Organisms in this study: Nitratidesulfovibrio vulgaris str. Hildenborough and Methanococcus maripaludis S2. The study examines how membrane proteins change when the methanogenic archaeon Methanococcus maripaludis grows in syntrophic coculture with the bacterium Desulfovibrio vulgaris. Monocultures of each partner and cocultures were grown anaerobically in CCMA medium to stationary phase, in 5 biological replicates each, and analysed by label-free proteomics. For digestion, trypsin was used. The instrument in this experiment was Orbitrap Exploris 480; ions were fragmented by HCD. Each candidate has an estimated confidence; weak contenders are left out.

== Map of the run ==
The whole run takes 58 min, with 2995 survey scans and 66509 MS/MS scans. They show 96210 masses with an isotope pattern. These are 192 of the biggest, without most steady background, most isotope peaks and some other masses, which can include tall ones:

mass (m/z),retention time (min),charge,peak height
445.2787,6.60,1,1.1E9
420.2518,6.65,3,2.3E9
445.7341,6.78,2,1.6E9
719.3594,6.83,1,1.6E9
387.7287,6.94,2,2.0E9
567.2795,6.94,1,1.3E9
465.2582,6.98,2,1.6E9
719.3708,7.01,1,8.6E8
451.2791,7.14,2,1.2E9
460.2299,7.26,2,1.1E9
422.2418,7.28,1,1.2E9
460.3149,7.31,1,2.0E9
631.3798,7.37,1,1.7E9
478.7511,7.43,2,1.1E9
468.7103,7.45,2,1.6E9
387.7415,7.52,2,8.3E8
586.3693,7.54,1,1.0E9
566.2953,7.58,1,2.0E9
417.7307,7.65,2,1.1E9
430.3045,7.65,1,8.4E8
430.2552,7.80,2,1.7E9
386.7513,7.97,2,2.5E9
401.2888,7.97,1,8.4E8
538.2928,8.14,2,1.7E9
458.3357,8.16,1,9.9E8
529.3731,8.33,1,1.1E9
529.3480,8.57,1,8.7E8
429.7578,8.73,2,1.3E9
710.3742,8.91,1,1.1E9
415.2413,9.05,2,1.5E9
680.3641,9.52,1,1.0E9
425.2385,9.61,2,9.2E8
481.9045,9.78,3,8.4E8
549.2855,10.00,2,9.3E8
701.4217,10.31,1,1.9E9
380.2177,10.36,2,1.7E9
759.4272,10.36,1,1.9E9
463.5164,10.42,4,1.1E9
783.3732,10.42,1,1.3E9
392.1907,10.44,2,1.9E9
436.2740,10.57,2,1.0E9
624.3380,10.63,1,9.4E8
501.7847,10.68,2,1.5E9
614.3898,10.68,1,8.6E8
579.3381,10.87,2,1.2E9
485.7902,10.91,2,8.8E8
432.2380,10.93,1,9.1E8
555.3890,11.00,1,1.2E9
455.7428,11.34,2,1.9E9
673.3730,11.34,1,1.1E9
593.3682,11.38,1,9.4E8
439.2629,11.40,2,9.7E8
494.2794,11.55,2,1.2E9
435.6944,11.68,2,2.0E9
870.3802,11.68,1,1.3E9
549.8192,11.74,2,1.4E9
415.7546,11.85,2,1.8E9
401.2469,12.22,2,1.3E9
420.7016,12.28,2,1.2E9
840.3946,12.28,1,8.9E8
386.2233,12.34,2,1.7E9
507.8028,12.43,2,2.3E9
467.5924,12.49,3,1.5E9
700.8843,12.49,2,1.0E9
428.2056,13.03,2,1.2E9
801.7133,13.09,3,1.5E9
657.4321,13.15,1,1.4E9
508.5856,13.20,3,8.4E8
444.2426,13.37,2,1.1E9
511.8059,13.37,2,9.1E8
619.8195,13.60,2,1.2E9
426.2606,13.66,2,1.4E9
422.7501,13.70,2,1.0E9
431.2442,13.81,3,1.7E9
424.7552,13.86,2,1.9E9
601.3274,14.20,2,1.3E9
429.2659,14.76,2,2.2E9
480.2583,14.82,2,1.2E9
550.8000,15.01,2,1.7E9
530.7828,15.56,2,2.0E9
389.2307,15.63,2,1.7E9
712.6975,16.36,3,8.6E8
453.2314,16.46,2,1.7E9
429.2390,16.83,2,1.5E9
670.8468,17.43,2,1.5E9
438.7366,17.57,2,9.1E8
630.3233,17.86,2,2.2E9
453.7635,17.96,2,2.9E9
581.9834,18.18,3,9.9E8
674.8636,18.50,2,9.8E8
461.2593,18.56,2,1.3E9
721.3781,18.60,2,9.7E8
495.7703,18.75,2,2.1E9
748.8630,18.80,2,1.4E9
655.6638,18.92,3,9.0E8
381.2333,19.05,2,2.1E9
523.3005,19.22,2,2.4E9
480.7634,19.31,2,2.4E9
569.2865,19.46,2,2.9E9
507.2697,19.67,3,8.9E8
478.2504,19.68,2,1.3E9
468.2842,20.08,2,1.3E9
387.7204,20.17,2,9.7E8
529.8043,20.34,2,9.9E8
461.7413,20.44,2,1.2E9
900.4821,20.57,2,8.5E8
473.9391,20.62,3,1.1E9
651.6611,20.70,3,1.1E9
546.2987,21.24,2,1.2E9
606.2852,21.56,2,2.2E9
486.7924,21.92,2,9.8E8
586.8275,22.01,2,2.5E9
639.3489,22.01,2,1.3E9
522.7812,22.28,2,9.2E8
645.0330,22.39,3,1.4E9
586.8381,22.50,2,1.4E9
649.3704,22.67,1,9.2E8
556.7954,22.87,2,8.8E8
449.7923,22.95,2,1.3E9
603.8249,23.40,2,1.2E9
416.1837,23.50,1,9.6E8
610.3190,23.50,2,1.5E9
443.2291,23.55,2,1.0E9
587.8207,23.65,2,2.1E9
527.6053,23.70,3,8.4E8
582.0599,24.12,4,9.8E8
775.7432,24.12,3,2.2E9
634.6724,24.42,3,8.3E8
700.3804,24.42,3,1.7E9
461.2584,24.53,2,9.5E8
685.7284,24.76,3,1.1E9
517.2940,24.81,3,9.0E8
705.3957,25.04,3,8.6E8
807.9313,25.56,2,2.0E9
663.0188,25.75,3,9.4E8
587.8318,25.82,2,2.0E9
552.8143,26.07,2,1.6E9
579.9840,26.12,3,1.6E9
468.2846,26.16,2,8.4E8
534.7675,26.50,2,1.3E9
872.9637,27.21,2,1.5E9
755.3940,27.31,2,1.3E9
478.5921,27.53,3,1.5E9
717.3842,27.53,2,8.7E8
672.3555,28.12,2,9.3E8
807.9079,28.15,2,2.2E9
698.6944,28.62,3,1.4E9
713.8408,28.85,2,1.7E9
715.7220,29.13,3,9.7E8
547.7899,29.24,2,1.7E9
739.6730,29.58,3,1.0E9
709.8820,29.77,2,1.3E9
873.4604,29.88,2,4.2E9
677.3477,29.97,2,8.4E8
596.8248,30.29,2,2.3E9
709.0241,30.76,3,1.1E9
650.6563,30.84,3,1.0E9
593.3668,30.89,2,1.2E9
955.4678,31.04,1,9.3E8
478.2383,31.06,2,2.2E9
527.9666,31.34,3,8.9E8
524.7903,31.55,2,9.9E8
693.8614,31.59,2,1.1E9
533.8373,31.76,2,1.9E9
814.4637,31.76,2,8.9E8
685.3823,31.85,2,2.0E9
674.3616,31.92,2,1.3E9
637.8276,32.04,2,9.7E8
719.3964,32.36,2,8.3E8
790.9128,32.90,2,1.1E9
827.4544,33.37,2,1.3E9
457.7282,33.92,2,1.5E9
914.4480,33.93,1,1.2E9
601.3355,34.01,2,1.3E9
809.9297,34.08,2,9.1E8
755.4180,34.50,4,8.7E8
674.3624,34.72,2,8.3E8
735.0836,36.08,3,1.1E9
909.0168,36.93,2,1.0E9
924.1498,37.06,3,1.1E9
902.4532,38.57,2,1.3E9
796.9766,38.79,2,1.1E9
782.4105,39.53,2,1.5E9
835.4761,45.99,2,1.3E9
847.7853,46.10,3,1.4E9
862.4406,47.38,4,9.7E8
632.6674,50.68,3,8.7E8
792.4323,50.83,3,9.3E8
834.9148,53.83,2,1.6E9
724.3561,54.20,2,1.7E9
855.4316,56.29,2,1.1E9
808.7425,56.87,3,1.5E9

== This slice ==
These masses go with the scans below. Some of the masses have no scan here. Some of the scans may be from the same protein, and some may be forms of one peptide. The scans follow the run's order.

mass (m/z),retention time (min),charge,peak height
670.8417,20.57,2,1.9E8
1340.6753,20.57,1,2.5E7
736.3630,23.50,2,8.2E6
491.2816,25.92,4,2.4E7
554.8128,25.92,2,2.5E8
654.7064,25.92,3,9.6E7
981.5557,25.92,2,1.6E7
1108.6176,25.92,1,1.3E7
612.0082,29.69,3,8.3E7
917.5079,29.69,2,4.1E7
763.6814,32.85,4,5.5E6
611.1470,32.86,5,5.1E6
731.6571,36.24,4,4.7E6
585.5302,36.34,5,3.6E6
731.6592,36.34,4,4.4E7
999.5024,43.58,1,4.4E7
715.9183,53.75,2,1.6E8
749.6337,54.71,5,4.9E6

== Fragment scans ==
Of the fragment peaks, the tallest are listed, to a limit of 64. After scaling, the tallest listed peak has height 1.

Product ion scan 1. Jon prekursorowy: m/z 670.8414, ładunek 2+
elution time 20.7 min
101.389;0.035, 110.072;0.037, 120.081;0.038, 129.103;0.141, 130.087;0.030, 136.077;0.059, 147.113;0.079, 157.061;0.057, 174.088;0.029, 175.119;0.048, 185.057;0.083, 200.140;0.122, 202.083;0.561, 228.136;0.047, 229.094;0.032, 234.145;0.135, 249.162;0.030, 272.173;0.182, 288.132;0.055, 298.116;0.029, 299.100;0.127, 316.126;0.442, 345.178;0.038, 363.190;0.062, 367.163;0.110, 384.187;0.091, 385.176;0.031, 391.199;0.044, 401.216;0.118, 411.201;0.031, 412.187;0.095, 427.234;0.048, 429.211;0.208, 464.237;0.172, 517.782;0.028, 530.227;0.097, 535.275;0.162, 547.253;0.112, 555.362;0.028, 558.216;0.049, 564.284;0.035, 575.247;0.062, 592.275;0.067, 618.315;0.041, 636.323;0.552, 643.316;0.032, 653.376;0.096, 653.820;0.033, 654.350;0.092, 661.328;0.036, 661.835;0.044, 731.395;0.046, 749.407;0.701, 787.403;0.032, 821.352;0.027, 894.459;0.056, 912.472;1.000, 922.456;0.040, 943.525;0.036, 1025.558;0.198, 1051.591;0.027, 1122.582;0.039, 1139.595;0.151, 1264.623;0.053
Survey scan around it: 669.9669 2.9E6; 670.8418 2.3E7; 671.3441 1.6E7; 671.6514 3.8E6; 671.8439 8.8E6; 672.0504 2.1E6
Identified fragments:
147.113: y1+
234.145: y2+
363.190: y3+
464.237: y4+
535.275: y5+
636.323: y6+
749.407: y7+
912.472: y8+
1025.558: y9+
1139.595: y10+
202.083: b2+
316.126: b3+
429.211: b4+
592.275: b5+
129.103: y1-H2O+
130.087: y1-NH3+
345.178: y3-H2O+
618.315: y6-H2O+
731.395: y7-H2O+
894.459: y8-H2O+
1122.582: y10-NH3+
185.057: b2-NH3+
298.116: b3-H2O+
299.100: b3-NH3+
411.201: b4-H2O+
412.187: b4-NH3+
575.247: b5-NH3+
174.088: a2+
288.132: a3+
401.216: a4+
564.284: a5+
661.835: parent-H2O++
200.140: int NL-CO
228.136: int NL
229.094: int NN
391.199: int NLY
136.077: imm(Y)
First choice: SNNLYITATESK - very strong, 99%

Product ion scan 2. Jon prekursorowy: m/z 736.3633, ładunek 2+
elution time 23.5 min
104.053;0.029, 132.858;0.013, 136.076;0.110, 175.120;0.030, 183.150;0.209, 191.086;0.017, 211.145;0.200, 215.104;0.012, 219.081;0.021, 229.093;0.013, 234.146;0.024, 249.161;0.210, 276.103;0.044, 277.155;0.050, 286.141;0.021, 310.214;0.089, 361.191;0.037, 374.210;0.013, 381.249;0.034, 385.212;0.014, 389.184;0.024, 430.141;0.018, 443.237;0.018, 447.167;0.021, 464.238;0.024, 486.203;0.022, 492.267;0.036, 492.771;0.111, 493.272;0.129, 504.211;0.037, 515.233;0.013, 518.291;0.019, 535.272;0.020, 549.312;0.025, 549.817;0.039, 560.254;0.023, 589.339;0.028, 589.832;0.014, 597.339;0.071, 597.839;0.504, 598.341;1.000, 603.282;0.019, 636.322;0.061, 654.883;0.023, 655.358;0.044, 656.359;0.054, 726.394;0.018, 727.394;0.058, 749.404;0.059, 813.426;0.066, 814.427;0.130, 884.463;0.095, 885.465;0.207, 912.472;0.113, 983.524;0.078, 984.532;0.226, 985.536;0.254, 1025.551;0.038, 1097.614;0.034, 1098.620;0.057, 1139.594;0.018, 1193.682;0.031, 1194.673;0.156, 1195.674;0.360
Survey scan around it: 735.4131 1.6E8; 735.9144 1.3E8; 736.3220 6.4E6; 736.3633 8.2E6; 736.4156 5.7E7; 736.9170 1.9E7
Against scan 1, the neutral mass is about 131.04 Da heavier. Shared peaks include scan 1's y2+, y4+, y5+, y6+, y7+, y8+, y9+ and y10+. Shifted by that mass: that scan's b3+ to 447.167 (b4+ here), b4+ to 560.254 (b5+ here).
Identified fragments:
234.146: y2+
464.238: y4+
535.272: y5+
636.322: y6+
749.404: y7+
912.472: y8+
1025.551: y9+
1139.594: y10+
219.081: b2+
447.167: b4+
560.254: b5+
430.141: b4-NH3+
191.086: a2+
104.053: imm(M)
136.076: imm(Y)
First choice: MSNNLYITATESK - strong, 90%
Likely interfering peptide: YIPIVASAHETIR [z=2] - y1+ 175.120, b2+ 277.155, b3+ 374.210, y5+ 655.358, y6+ 726.394, y7+ 813.426, y8+ 884.463, y9+ 983.524

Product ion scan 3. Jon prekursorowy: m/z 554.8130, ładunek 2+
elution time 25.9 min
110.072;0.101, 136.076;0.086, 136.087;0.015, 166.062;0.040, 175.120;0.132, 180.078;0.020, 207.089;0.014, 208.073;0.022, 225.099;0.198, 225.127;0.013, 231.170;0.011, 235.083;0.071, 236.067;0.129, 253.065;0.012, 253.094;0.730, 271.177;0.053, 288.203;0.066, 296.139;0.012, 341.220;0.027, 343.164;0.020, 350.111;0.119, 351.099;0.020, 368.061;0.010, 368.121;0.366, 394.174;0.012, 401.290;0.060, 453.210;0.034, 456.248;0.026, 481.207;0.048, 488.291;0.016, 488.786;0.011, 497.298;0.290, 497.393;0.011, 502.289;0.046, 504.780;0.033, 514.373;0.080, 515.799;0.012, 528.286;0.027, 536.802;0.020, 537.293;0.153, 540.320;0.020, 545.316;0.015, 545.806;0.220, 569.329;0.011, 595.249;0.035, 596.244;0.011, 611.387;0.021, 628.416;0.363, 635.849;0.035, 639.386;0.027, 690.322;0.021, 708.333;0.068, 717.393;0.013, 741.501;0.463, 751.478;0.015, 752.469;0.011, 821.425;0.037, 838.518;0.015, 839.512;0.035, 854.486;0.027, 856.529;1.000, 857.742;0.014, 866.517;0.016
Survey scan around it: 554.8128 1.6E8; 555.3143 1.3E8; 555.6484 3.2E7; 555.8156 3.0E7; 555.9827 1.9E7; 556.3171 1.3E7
Identified fragments:
175.120: y1+
288.203: y2+
401.290: y3+
514.373: y4+
628.416: y5+
741.501: y6+
856.529: y7+
497.298: y8++
253.094: b2+
368.121: b3+
481.207: b4+
595.249: b5+
708.333: b6+
821.425: b7+
271.177: y2-NH3+
611.387: y5-NH3+
838.518: y7-H2O+
488.291: y8-H2O++
488.786: y8-NH3++
235.083: b2-H2O+
350.111: b3-H2O+
690.322: b6-H2O+
225.099: a2+
453.210: a4+
545.806: parent-H2O++
341.220: int INL
343.164: int DIN
456.248: int DINL
110.072: imm(H)
First choice: DHDINLILR - very strong, 99%

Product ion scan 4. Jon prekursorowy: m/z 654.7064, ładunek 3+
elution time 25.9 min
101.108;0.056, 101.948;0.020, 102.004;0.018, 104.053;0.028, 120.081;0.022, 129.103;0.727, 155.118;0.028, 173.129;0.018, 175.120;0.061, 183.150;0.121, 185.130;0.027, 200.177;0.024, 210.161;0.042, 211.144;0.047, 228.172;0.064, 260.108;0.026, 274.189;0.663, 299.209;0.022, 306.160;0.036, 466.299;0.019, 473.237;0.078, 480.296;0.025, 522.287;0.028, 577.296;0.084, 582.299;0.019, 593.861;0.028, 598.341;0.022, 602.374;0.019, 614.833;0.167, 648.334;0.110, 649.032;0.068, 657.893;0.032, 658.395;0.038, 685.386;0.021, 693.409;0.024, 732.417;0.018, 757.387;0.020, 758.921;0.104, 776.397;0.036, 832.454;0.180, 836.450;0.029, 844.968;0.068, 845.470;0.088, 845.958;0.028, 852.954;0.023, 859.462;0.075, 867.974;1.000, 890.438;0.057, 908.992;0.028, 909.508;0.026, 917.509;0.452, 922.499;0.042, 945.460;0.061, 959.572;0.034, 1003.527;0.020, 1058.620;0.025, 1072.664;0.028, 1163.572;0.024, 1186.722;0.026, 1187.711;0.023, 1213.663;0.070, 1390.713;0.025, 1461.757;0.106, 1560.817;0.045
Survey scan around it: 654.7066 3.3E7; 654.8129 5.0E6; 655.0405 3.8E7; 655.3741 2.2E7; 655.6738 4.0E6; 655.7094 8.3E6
Identified fragments:
175.120: y1+
274.189: y2+
577.296: y5+
648.334: y6+
776.397: y7+
890.438: y8+
1003.527: y9+
1213.663: y11+
685.386: y12++
758.921: y13++
832.454: y14++
867.974: y15++
917.509: y16++
228.172: b2+
299.209: b3+
480.296: b8++
1072.664: b9+
1186.722: b10+
593.861: b10++
657.893: b11++
693.409: b12++
844.968: b15++
473.237: y4-NH3+
859.462: y15-NH3++
908.992: y16-NH3++
210.161: b2-H2O+
211.144: b2-NH3+
732.417: b6-NH3+
836.450: b15-NH3++
101.108: a1+
200.177: a2+
649.032: parent-NH3+++
522.287: int AFFR
120.081: imm(F)
658.395: b11++ isotope
845.470: b15++ isotope
First choice: KVAFFRPIINQASTDVR - very strong, 99%

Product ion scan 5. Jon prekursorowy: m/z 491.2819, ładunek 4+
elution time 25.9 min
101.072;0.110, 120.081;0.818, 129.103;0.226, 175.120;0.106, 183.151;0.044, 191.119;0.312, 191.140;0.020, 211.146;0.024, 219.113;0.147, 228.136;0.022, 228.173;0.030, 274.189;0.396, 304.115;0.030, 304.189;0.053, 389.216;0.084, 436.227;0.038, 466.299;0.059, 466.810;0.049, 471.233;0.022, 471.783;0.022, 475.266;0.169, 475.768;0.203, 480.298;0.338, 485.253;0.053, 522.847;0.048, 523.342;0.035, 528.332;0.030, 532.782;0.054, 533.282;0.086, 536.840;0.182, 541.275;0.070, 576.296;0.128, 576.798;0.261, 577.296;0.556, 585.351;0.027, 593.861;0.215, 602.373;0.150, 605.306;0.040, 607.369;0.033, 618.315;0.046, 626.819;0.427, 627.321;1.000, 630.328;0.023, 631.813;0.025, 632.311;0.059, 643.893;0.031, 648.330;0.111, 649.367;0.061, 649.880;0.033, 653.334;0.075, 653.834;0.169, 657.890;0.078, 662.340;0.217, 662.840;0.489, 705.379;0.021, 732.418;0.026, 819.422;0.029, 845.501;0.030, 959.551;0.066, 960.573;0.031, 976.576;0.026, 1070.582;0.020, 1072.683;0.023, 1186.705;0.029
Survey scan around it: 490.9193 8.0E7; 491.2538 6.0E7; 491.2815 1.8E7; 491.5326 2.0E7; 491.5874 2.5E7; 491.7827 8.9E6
Same neutral mass as scan 4, in a different charge state and at about the same time. The peaks in common include that scan's b8++, b10+, b10++, b11++, y1+, y2+, y5+ and y6+.
Identified fragments:
175.120: y1+
274.189: y2+
389.216: y3+
577.296: y5+
648.330: y6+
228.173: b2+
480.298: b8++
536.840: b9++
1186.705: b10+
593.861: b10++
657.890: b11++
630.328: y6-H2O+
211.146: b2-NH3+
732.418: b6-NH3+
471.783: b8-NH3++
528.332: b9-NH3++
585.351: b10-NH3++
304.115: int STD
101.072: imm(Q)
120.081: imm(F)
First choice: KVAFFRPIINQASTDVR - very strong, 99%

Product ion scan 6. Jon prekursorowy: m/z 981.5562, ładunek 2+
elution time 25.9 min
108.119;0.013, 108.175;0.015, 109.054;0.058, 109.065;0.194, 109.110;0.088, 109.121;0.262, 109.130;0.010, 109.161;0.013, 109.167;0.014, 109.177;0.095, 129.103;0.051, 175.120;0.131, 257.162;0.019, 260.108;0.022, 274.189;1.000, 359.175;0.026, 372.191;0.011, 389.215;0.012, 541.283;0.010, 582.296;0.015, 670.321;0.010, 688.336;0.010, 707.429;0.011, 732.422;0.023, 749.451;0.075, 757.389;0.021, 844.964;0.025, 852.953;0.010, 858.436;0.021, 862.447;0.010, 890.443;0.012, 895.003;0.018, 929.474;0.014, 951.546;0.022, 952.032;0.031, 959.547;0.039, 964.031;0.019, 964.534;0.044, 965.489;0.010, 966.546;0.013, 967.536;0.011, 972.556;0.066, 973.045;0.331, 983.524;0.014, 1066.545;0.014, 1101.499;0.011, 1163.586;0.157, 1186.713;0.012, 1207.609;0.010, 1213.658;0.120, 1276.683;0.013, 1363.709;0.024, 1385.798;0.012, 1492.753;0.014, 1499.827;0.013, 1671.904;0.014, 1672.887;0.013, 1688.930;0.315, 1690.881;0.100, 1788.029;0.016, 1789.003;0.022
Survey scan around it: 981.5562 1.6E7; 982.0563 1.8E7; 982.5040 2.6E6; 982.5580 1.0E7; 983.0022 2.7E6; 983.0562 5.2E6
Same neutral mass as scan 4, at another charge and at about the same time. The peaks in common include that scan's b10+, b15++, y1+, y2+, y8+ and y11+.
Identified fragments:
175.120: y1+
274.189: y2+
389.215: y3+
890.443: y8+
1213.658: y11+
749.451: b6+
1186.713: b10+
1385.798: b12+
1688.930: b15+
844.964: b15++
257.162: y2-NH3+
372.191: y3-NH3+
732.422: b6-NH3+
1671.904: b15-NH3+
972.556: parent-H2O++
973.045: parent-NH3++
First choice: KVAFFRPIINQASTDVR - strong, 90%

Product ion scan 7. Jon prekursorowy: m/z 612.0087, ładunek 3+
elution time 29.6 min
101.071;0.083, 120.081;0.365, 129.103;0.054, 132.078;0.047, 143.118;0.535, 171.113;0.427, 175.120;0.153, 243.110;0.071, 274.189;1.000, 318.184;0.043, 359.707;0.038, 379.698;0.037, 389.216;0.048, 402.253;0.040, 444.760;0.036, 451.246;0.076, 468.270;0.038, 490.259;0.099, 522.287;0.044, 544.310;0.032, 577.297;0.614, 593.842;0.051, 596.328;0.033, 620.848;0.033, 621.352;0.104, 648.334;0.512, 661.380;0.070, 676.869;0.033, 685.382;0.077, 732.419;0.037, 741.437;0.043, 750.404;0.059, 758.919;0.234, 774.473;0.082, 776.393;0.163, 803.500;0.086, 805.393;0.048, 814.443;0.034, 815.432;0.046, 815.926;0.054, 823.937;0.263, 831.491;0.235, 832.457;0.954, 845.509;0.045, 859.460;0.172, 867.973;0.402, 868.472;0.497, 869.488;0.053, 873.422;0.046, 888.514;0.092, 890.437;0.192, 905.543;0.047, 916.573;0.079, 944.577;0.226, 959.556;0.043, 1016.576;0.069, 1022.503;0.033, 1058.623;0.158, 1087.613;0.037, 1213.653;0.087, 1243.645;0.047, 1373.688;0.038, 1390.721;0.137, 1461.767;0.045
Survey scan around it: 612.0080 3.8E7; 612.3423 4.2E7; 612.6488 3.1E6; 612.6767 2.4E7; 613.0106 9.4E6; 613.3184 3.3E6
Against scan 4, this peptide measures about 128.09 Da lighter. The peaks in common include that scan's y6+, y7+, y8+, y11+, y12++, y13++, y14++ and y15++. Shifted by that mass, divided by the ion's charge: scan 4's b3+ to 171.113 (b2+ here), b9+ to 944.577 (b8+ here), b10+ to 1058.623 (b9+ here), b11++ to 593.842 (b10++ here).
Identified fragments:
175.120: y1+
274.189: y2+
389.216: y3+
490.259: y4+
577.297: y5+
648.334: y6+
776.393: y7+
890.437: y8+
1213.653: y11+
685.382: y12++
758.919: y13++
832.457: y14++
867.973: y15++
171.113: b2+
318.184: b3+
621.352: b5+
359.707: b6++
831.491: b7+
944.577: b8+
1058.623: b9+
593.842: b10++
379.698: y7-H2O++
676.869: y12-NH3++
750.404: y13-NH3++
823.937: y14-NH3++
859.460: y15-NH3++
620.848: b11-NH3++
143.118: a2+
803.500: a7+
243.110: int NQ
451.246: int FFR
522.287: int AFFR
101.071: imm(Q)
120.081: imm(F)
868.472: y15++ isotope
First choice: VAFFRPIINQASTDVR - very strong, 99%

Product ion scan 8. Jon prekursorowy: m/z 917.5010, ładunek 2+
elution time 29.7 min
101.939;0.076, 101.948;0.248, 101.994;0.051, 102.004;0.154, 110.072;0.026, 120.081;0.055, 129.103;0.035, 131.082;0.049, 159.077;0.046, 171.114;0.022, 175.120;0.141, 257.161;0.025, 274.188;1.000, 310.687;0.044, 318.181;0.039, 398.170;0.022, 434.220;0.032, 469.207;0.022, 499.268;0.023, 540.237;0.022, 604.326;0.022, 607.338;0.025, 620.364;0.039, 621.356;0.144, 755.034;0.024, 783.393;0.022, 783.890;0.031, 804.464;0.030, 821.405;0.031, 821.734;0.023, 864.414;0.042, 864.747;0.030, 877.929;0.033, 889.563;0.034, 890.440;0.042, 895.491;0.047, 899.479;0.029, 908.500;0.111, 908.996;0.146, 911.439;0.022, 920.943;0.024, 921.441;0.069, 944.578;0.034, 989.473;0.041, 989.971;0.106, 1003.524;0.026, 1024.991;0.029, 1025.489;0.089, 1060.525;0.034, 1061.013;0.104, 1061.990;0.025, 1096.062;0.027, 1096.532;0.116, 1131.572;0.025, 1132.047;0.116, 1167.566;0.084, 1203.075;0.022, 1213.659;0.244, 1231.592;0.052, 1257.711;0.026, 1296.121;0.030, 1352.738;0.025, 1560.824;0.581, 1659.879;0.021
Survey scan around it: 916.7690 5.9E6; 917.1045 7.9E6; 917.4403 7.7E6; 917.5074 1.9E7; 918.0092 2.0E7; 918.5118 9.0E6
Same neutral mass as scan 7, in a different charge state and at about the same time. The peaks in common include that scan's b2+, b3+, b5+, b8+, y1+, y2+, y8+ and y11+.
Identified fragments:
175.120: y1+
274.188: y2+
890.440: y8+
1003.524: y9+
1213.659: y11+
607.338: y11++
171.114: b2+
318.181: b3+
621.356: b5+
944.578: b8+
1257.711: b11+
1560.824: b14+
1659.879: b15+
257.161: y2-NH3+
1352.738: y12-NH3+
604.326: b5-NH3+
620.364: b11-H2O++
908.500: parent-H2O++
908.996: parent-NH3++
131.082: int AS-CO
159.077: int AS
120.081: imm(F)
First choice: VAFFRPIINQASTDVR - strong, 90%

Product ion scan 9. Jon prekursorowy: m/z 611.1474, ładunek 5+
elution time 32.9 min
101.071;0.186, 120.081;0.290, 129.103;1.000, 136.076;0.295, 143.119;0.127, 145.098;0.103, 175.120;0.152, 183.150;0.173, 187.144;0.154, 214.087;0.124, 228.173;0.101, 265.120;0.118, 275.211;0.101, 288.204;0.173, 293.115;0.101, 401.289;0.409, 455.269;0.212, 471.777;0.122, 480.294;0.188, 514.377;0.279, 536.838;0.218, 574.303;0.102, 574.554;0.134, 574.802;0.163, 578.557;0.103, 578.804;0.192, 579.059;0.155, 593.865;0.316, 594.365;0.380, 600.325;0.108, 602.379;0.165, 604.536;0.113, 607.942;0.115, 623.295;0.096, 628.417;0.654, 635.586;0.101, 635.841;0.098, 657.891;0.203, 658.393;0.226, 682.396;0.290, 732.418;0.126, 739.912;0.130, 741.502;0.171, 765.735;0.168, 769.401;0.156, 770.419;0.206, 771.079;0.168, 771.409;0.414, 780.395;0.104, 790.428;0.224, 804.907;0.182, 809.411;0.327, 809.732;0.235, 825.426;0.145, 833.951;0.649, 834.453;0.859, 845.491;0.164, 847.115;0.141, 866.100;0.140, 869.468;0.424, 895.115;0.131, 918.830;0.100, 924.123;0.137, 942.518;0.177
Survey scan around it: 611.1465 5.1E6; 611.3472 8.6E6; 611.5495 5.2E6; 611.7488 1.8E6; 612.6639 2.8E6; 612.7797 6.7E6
Relative to scan 5, this peptide measures about 1089.60 Da heavier. Shared peaks include that scan's b2+, b8++, b9++, b10++, b11++ and y1+.
Identified fragments:
175.120: y1+
288.204: y2+
401.289: y3+
514.377: y4+
628.417: y5+
741.502: y6+
682.396: y11++
455.269: y11+++
739.912: y12++
790.428: y13++
833.951: y14++
869.468: y15++
228.173: b2+
480.294: b8++
536.838: b9++
593.865: b10++
657.891: b11++
771.079: b20+++
825.426: y14-NH3++
732.418: b6-NH3+
471.777: b8-NH3++
101.071: imm(Q)
120.081: imm(F)
594.365: b10++ isotope
658.393: b11++ isotope
771.409: b20+++ isotope
834.453: y14++ isotope
First choice: KVAFFRPIINQASTDVRDHDINLILR - very strong, 99%

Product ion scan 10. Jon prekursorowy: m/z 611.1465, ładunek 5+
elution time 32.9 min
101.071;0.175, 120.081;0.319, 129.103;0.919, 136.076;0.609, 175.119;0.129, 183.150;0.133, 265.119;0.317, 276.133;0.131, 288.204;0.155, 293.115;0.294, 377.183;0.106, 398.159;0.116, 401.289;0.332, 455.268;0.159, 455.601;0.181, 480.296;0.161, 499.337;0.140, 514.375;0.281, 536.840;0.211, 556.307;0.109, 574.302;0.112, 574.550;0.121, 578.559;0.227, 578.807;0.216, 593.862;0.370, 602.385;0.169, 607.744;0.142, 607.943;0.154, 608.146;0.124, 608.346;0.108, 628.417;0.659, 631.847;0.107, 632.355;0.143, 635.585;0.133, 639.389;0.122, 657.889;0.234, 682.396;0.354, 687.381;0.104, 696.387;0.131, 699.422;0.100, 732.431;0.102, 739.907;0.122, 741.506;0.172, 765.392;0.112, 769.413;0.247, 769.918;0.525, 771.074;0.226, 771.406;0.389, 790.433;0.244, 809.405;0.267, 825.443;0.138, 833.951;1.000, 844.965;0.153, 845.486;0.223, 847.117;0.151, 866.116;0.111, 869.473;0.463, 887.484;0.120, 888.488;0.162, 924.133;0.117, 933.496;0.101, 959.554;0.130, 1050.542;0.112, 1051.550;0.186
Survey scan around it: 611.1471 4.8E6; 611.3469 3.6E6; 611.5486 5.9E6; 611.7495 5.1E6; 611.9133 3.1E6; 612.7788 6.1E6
Same precursor as scan 9 and at about the same time. The peaks in common include that scan's y5+, y6+, y11++, y11+++, y12++, y13++, y14++ and y15++.
Identified fragments:
175.119: y1+
288.204: y2+
401.289: y3+
514.375: y4+
628.417: y5+
741.506: y6+
682.396: y11++
455.268: y11+++
739.907: y12++
790.433: y13++
833.951: y14++
556.307: y14+++
869.473: y15++
933.496: y16++
480.296: b8++
536.840: b9++
593.862: b10++
657.889: b11++
844.965: b15++
771.074: b20+++
825.443: y14-NH3++
732.431: b6-NH3+
607.744: parent-NH3^5
101.071: imm(Q)
120.081: imm(F)
455.601: y11+++ isotope
607.943: parent-NH3^5 isotope
608.146: parent-NH3^5 2nd isotope
608.346: parent-NH3^5 3rd isotope
771.406: b20+++ isotope
First choice: KVAFFRPIINQASTDVRDHDINLILR - very strong, 99%
Likely interfering peptide: YEFQVLYGMAEPVRK [z=3] - b2+ 293.115, y4+ 499.337, y6+ 699.422, y8+ 887.484, y9+ 1050.542

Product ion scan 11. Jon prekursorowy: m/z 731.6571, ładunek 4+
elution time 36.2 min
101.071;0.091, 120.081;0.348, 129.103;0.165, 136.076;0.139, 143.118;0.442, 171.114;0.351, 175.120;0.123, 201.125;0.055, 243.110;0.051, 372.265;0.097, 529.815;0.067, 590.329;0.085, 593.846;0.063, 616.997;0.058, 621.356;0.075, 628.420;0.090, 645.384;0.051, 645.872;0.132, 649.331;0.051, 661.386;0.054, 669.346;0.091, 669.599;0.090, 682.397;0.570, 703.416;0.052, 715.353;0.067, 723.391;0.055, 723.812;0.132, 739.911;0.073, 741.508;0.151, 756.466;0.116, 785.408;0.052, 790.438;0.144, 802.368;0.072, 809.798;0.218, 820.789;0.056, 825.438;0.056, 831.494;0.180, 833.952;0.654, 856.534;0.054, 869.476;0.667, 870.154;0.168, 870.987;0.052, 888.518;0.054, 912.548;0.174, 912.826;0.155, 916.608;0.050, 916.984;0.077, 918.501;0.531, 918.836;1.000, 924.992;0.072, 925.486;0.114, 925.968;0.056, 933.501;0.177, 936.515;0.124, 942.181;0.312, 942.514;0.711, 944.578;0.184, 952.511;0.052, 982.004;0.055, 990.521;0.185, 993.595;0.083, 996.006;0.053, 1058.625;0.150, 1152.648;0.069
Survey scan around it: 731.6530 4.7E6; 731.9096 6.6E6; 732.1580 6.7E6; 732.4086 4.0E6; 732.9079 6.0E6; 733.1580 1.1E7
Against scan 10, the neutral mass is about 128.10 Da lighter. The peaks in common include scan 10's y5+, y6+, y11++, y12++, y13++, y14++, y15++ and y16++. Moved by the same mass, divided by the ion's charge: that scan's b10++ to 529.815 (b9++ here), b11++ to 593.846 (b10++ here).
Identified fragments:
175.120: y1+
628.420: y5+
741.508: y6+
856.534: y7+
993.595: y8+
682.397: y11++
739.911: y12++
790.438: y13++
833.952: y14++
869.476: y15++
933.501: y16++
990.521: y17++
918.501: y23+++
942.181: y24+++
171.114: b2+
621.356: b5+
831.494: b7+
944.578: b8+
1058.625: b9+
529.815: b9++
593.846: b10++
825.438: y14-NH3++
924.992: y16-NH3++
982.004: y17-NH3++
143.118: a2+
243.110: int NQ
101.071: imm(Q)
120.081: imm(F)
918.836: y23+++ isotope
925.486: y16-NH3++ isotope
942.514: y24+++ isotope
First choice: VAFFRPIINQASTDVRDHDINLILR - very strong, 99%

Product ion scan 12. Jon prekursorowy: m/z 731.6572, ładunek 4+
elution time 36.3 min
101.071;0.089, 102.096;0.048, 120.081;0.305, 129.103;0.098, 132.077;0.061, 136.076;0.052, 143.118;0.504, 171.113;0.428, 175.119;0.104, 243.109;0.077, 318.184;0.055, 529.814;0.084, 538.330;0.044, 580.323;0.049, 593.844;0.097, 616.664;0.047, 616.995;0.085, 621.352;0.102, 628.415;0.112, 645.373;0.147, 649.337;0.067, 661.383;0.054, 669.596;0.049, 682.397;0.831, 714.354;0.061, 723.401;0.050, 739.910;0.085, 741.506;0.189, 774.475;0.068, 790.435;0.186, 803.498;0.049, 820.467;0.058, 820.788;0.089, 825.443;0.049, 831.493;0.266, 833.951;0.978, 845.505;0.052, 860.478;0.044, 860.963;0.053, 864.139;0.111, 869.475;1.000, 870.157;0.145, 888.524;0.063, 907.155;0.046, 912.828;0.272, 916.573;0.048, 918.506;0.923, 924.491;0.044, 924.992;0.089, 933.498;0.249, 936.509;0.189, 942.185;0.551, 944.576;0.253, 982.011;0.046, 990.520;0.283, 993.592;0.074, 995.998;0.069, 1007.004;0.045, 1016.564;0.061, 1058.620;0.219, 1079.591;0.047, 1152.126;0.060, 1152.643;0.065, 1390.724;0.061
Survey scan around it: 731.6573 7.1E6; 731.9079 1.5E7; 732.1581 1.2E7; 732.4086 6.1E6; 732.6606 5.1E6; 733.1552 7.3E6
Same precursor as scan 11 and at about the same time. Recurring here: that scan's y12++, y13++, y14++, y15++, y16++, y17++, y23+++ and y24+++.
Identified fragments:
175.119: y1+
628.415: y5+
741.506: y6+
993.592: y8+
682.397: y11++
739.910: y12++
790.435: y13++
833.951: y14++
869.475: y15++
933.498: y16++
990.520: y17++
1152.126: y20++
918.506: y23+++
942.185: y24+++
171.113: b2+
318.184: b3+
621.352: b5+
831.493: b7+
944.576: b8+
1058.620: b9+
529.814: b9++
593.844: b10++
723.401: b13++
825.443: y14-NH3++
860.963: y15-NH3++
924.491: y16-H2O++
924.992: y16-NH3++
982.011: y17-NH3++
143.118: a2+
803.498: a7+
243.109: int NQ
101.071: imm(Q)
120.081: imm(F)
First choice: VAFFRPIINQASTDVRDHDINLILR - very strong, 99%

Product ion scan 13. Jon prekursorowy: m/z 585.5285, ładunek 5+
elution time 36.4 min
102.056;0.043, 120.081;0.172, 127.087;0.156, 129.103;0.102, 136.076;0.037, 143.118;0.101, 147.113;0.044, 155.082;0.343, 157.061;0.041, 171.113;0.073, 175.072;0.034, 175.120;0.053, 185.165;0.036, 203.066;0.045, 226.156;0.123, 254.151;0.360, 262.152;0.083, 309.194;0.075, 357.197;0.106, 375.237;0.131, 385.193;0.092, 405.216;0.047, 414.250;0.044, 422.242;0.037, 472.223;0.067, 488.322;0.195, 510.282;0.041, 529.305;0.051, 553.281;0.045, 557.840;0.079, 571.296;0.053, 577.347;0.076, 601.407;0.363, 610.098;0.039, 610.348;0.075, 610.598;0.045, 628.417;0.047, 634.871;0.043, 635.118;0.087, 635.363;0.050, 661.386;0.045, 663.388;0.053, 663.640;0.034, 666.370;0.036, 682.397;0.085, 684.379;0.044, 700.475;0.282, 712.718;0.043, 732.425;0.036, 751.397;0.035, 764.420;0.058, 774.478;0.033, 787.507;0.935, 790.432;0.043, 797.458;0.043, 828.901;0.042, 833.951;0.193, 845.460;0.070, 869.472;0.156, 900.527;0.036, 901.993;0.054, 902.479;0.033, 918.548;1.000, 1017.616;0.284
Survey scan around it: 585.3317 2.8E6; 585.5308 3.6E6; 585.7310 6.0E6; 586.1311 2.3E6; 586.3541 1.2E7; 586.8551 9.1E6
The same neutral mass as scan 12, at another charge and at about the same time. The peaks in common include scan 12's b2+, y1+, y5+, y11++, y13++, y14++ and y15++.
Identified fragments:
175.120: y1+
628.417: y5+
422.242: y10+++
682.397: y11++
790.432: y13++
833.951: y14++
869.472: y15++
171.113: b2+
143.118: a2+
120.081: imm(F)
First choice: VAFFRPIINQASTDVRDHDINLILR - strong, 90%
Likely interfering peptide: GPVMSVLLLSR [z=2] - b2+ 155.082, b3+ 254.151, y2+ 262.152, y3+ 375.237, b4+ 385.193, b5+ 472.223, y4+ 488.322, b6+ 571.296, y5+ 601.407, b7+ 684.379, y6+ 700.475, y7+ 787.507, b8+ 797.458, y8+ 918.548, y9+ 1017.616

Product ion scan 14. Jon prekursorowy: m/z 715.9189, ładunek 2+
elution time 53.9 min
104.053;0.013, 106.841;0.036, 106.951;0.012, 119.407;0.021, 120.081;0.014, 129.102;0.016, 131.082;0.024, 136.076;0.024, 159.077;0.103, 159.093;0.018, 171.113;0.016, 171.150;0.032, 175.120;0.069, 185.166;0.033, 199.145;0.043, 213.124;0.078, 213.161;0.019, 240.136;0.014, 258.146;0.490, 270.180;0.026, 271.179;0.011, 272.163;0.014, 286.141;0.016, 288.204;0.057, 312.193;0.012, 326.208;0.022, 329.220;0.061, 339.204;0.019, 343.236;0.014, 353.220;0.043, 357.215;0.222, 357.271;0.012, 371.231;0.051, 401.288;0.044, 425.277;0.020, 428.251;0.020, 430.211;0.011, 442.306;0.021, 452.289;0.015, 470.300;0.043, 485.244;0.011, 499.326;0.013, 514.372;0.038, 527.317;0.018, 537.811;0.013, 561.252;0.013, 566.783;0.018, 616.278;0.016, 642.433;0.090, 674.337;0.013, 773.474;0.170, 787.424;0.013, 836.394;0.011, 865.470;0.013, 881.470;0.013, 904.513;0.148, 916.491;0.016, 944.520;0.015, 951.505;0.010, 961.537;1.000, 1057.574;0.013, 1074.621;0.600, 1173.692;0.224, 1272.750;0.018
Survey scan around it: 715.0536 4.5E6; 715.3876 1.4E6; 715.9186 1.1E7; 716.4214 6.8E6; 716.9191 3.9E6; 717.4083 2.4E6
Identified fragments:
175.120: y1+
288.204: y2+
401.288: y3+
514.372: y4+
642.433: y5+
773.474: y6+
904.513: y7+
961.537: y8+
1074.621: y9+
537.811: y9++
1173.692: y10+
1272.750: y11+
159.077: b2+
258.146: b3+
357.215: b4+
470.300: b5+
527.317: b6+
271.179: y2-NH3+
944.520: y8-NH3+
240.136: b3-H2O+
339.204: b4-H2O+
452.289: b5-H2O+
131.082: a2+
329.220: a4+
442.306: a5+
499.326: a6+
171.113: int AV
171.150: int VV-CO
185.166: int VL-CO
199.145: int VV
213.161: int VL
270.180: int AVV
104.053: imm(M)
First choice: SAVVLGMMQLLLR - very strong, 99%

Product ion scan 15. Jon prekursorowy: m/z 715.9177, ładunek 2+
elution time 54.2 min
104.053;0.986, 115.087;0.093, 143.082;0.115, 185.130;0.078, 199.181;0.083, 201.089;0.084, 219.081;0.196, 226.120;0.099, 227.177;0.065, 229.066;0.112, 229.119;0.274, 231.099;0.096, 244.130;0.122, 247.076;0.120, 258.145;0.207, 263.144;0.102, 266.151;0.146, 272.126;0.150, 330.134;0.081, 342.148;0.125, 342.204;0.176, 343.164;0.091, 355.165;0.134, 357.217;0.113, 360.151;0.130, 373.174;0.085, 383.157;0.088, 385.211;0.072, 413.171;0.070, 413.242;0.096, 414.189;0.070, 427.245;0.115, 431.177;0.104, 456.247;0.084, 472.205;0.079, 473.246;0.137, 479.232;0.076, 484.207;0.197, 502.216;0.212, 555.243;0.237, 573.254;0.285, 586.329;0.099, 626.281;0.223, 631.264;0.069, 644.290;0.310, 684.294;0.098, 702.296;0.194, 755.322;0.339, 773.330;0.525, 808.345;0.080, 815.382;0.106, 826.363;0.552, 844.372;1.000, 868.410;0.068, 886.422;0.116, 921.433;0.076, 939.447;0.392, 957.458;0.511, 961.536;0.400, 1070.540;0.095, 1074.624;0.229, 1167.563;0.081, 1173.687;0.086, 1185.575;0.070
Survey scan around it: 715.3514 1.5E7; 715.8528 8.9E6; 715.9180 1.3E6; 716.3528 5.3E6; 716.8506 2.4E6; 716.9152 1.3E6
Same precursor as scan 14 and at about the same time. Shared peaks include that scan's b3+, b4+, y8+, y9+ and y10+.
Identified fragments:
961.536: y8+
1074.624: y9+
1173.687: y10+
258.145: b3+
357.217: b4+
104.053: imm(M)
First choice: SAVVLGMMQLLLR - strong, 90%

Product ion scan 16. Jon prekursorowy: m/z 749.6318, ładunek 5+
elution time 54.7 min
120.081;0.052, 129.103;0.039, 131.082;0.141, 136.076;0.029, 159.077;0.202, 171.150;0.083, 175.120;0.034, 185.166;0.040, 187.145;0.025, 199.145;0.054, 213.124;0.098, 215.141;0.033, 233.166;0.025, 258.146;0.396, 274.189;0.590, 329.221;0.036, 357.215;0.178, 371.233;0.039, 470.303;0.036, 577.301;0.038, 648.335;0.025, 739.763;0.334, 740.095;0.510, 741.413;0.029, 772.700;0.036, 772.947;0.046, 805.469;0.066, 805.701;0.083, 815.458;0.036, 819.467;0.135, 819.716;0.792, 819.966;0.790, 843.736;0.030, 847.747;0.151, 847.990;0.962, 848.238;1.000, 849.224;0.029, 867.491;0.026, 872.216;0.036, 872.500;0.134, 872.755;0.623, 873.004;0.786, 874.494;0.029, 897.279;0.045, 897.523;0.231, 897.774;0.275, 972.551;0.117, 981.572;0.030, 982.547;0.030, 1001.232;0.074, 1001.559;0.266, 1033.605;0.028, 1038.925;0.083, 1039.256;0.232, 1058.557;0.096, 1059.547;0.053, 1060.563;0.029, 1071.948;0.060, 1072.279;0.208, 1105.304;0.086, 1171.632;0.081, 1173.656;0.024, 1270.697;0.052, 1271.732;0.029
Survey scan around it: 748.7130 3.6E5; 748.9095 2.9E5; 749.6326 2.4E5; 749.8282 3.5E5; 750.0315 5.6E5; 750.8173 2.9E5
Relative to scan 5, the neutral mass is about 1782.02 Da heavier. Shared peaks include scan 5's y1+, y2+, y5+ and y6+.
Identified fragments:
175.120: y1+
274.189: y2+
577.301: y5+
648.335: y6+
739.763: y19+++
159.077: b2+
258.146: b3+
357.215: b4+
470.303: b5+
972.551: y17-H2O++
131.082: a2+
329.221: a4+
120.081: imm(F)
740.095: y19+++ isotope
First choice: SAVVLGMMQLLLRDVRKVAFFRPIINQASTDVR - strong, 90%

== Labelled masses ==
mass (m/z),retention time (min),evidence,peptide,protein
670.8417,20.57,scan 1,SNNLYITATESK,pta
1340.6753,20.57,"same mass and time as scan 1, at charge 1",SNNLYITATESK,pta
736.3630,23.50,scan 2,MSNNLYITATESK,pta
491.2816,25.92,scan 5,KVAFFRPIINQASTDVR,pta
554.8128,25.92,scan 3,DHDINLILR,pta
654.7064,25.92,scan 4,KVAFFRPIINQASTDVR,pta
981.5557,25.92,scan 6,KVAFFRPIINQASTDVR,pta
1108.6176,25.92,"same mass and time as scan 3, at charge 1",DHDINLILR,pta
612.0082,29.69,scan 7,VAFFRPIINQASTDVR,pta
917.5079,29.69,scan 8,VAFFRPIINQASTDVR,pta
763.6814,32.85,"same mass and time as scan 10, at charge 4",KVAFFRPIINQASTDVRDHDINLILR,pta
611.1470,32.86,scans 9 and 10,KVAFFRPIINQASTDVRDHDINLILR,pta
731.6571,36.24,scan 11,VAFFRPIINQASTDVRDHDINLILR,pta
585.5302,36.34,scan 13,VAFFRPIINQASTDVRDHDINLILR,pta
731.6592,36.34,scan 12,VAFFRPIINQASTDVRDHDINLILR,pta
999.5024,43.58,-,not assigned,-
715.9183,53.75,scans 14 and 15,SAVVLGMMQLLLR,pta
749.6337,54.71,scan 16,SAVVLGMMQLLLRDVRKVAFFRPIINQASTDVR,pta

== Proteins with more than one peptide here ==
- Scans 1, 2, 3, 4, 5, 6, 7, 8, 9, 10, 11, 12, 13, 14, 15 and 16: 9 peptides of Phosphate acetyltransferase (pta, Q726S7, Nitratidesulfovibrio vulgaris). These scans cover residues 1-13 and 17-58 of its 704 residues.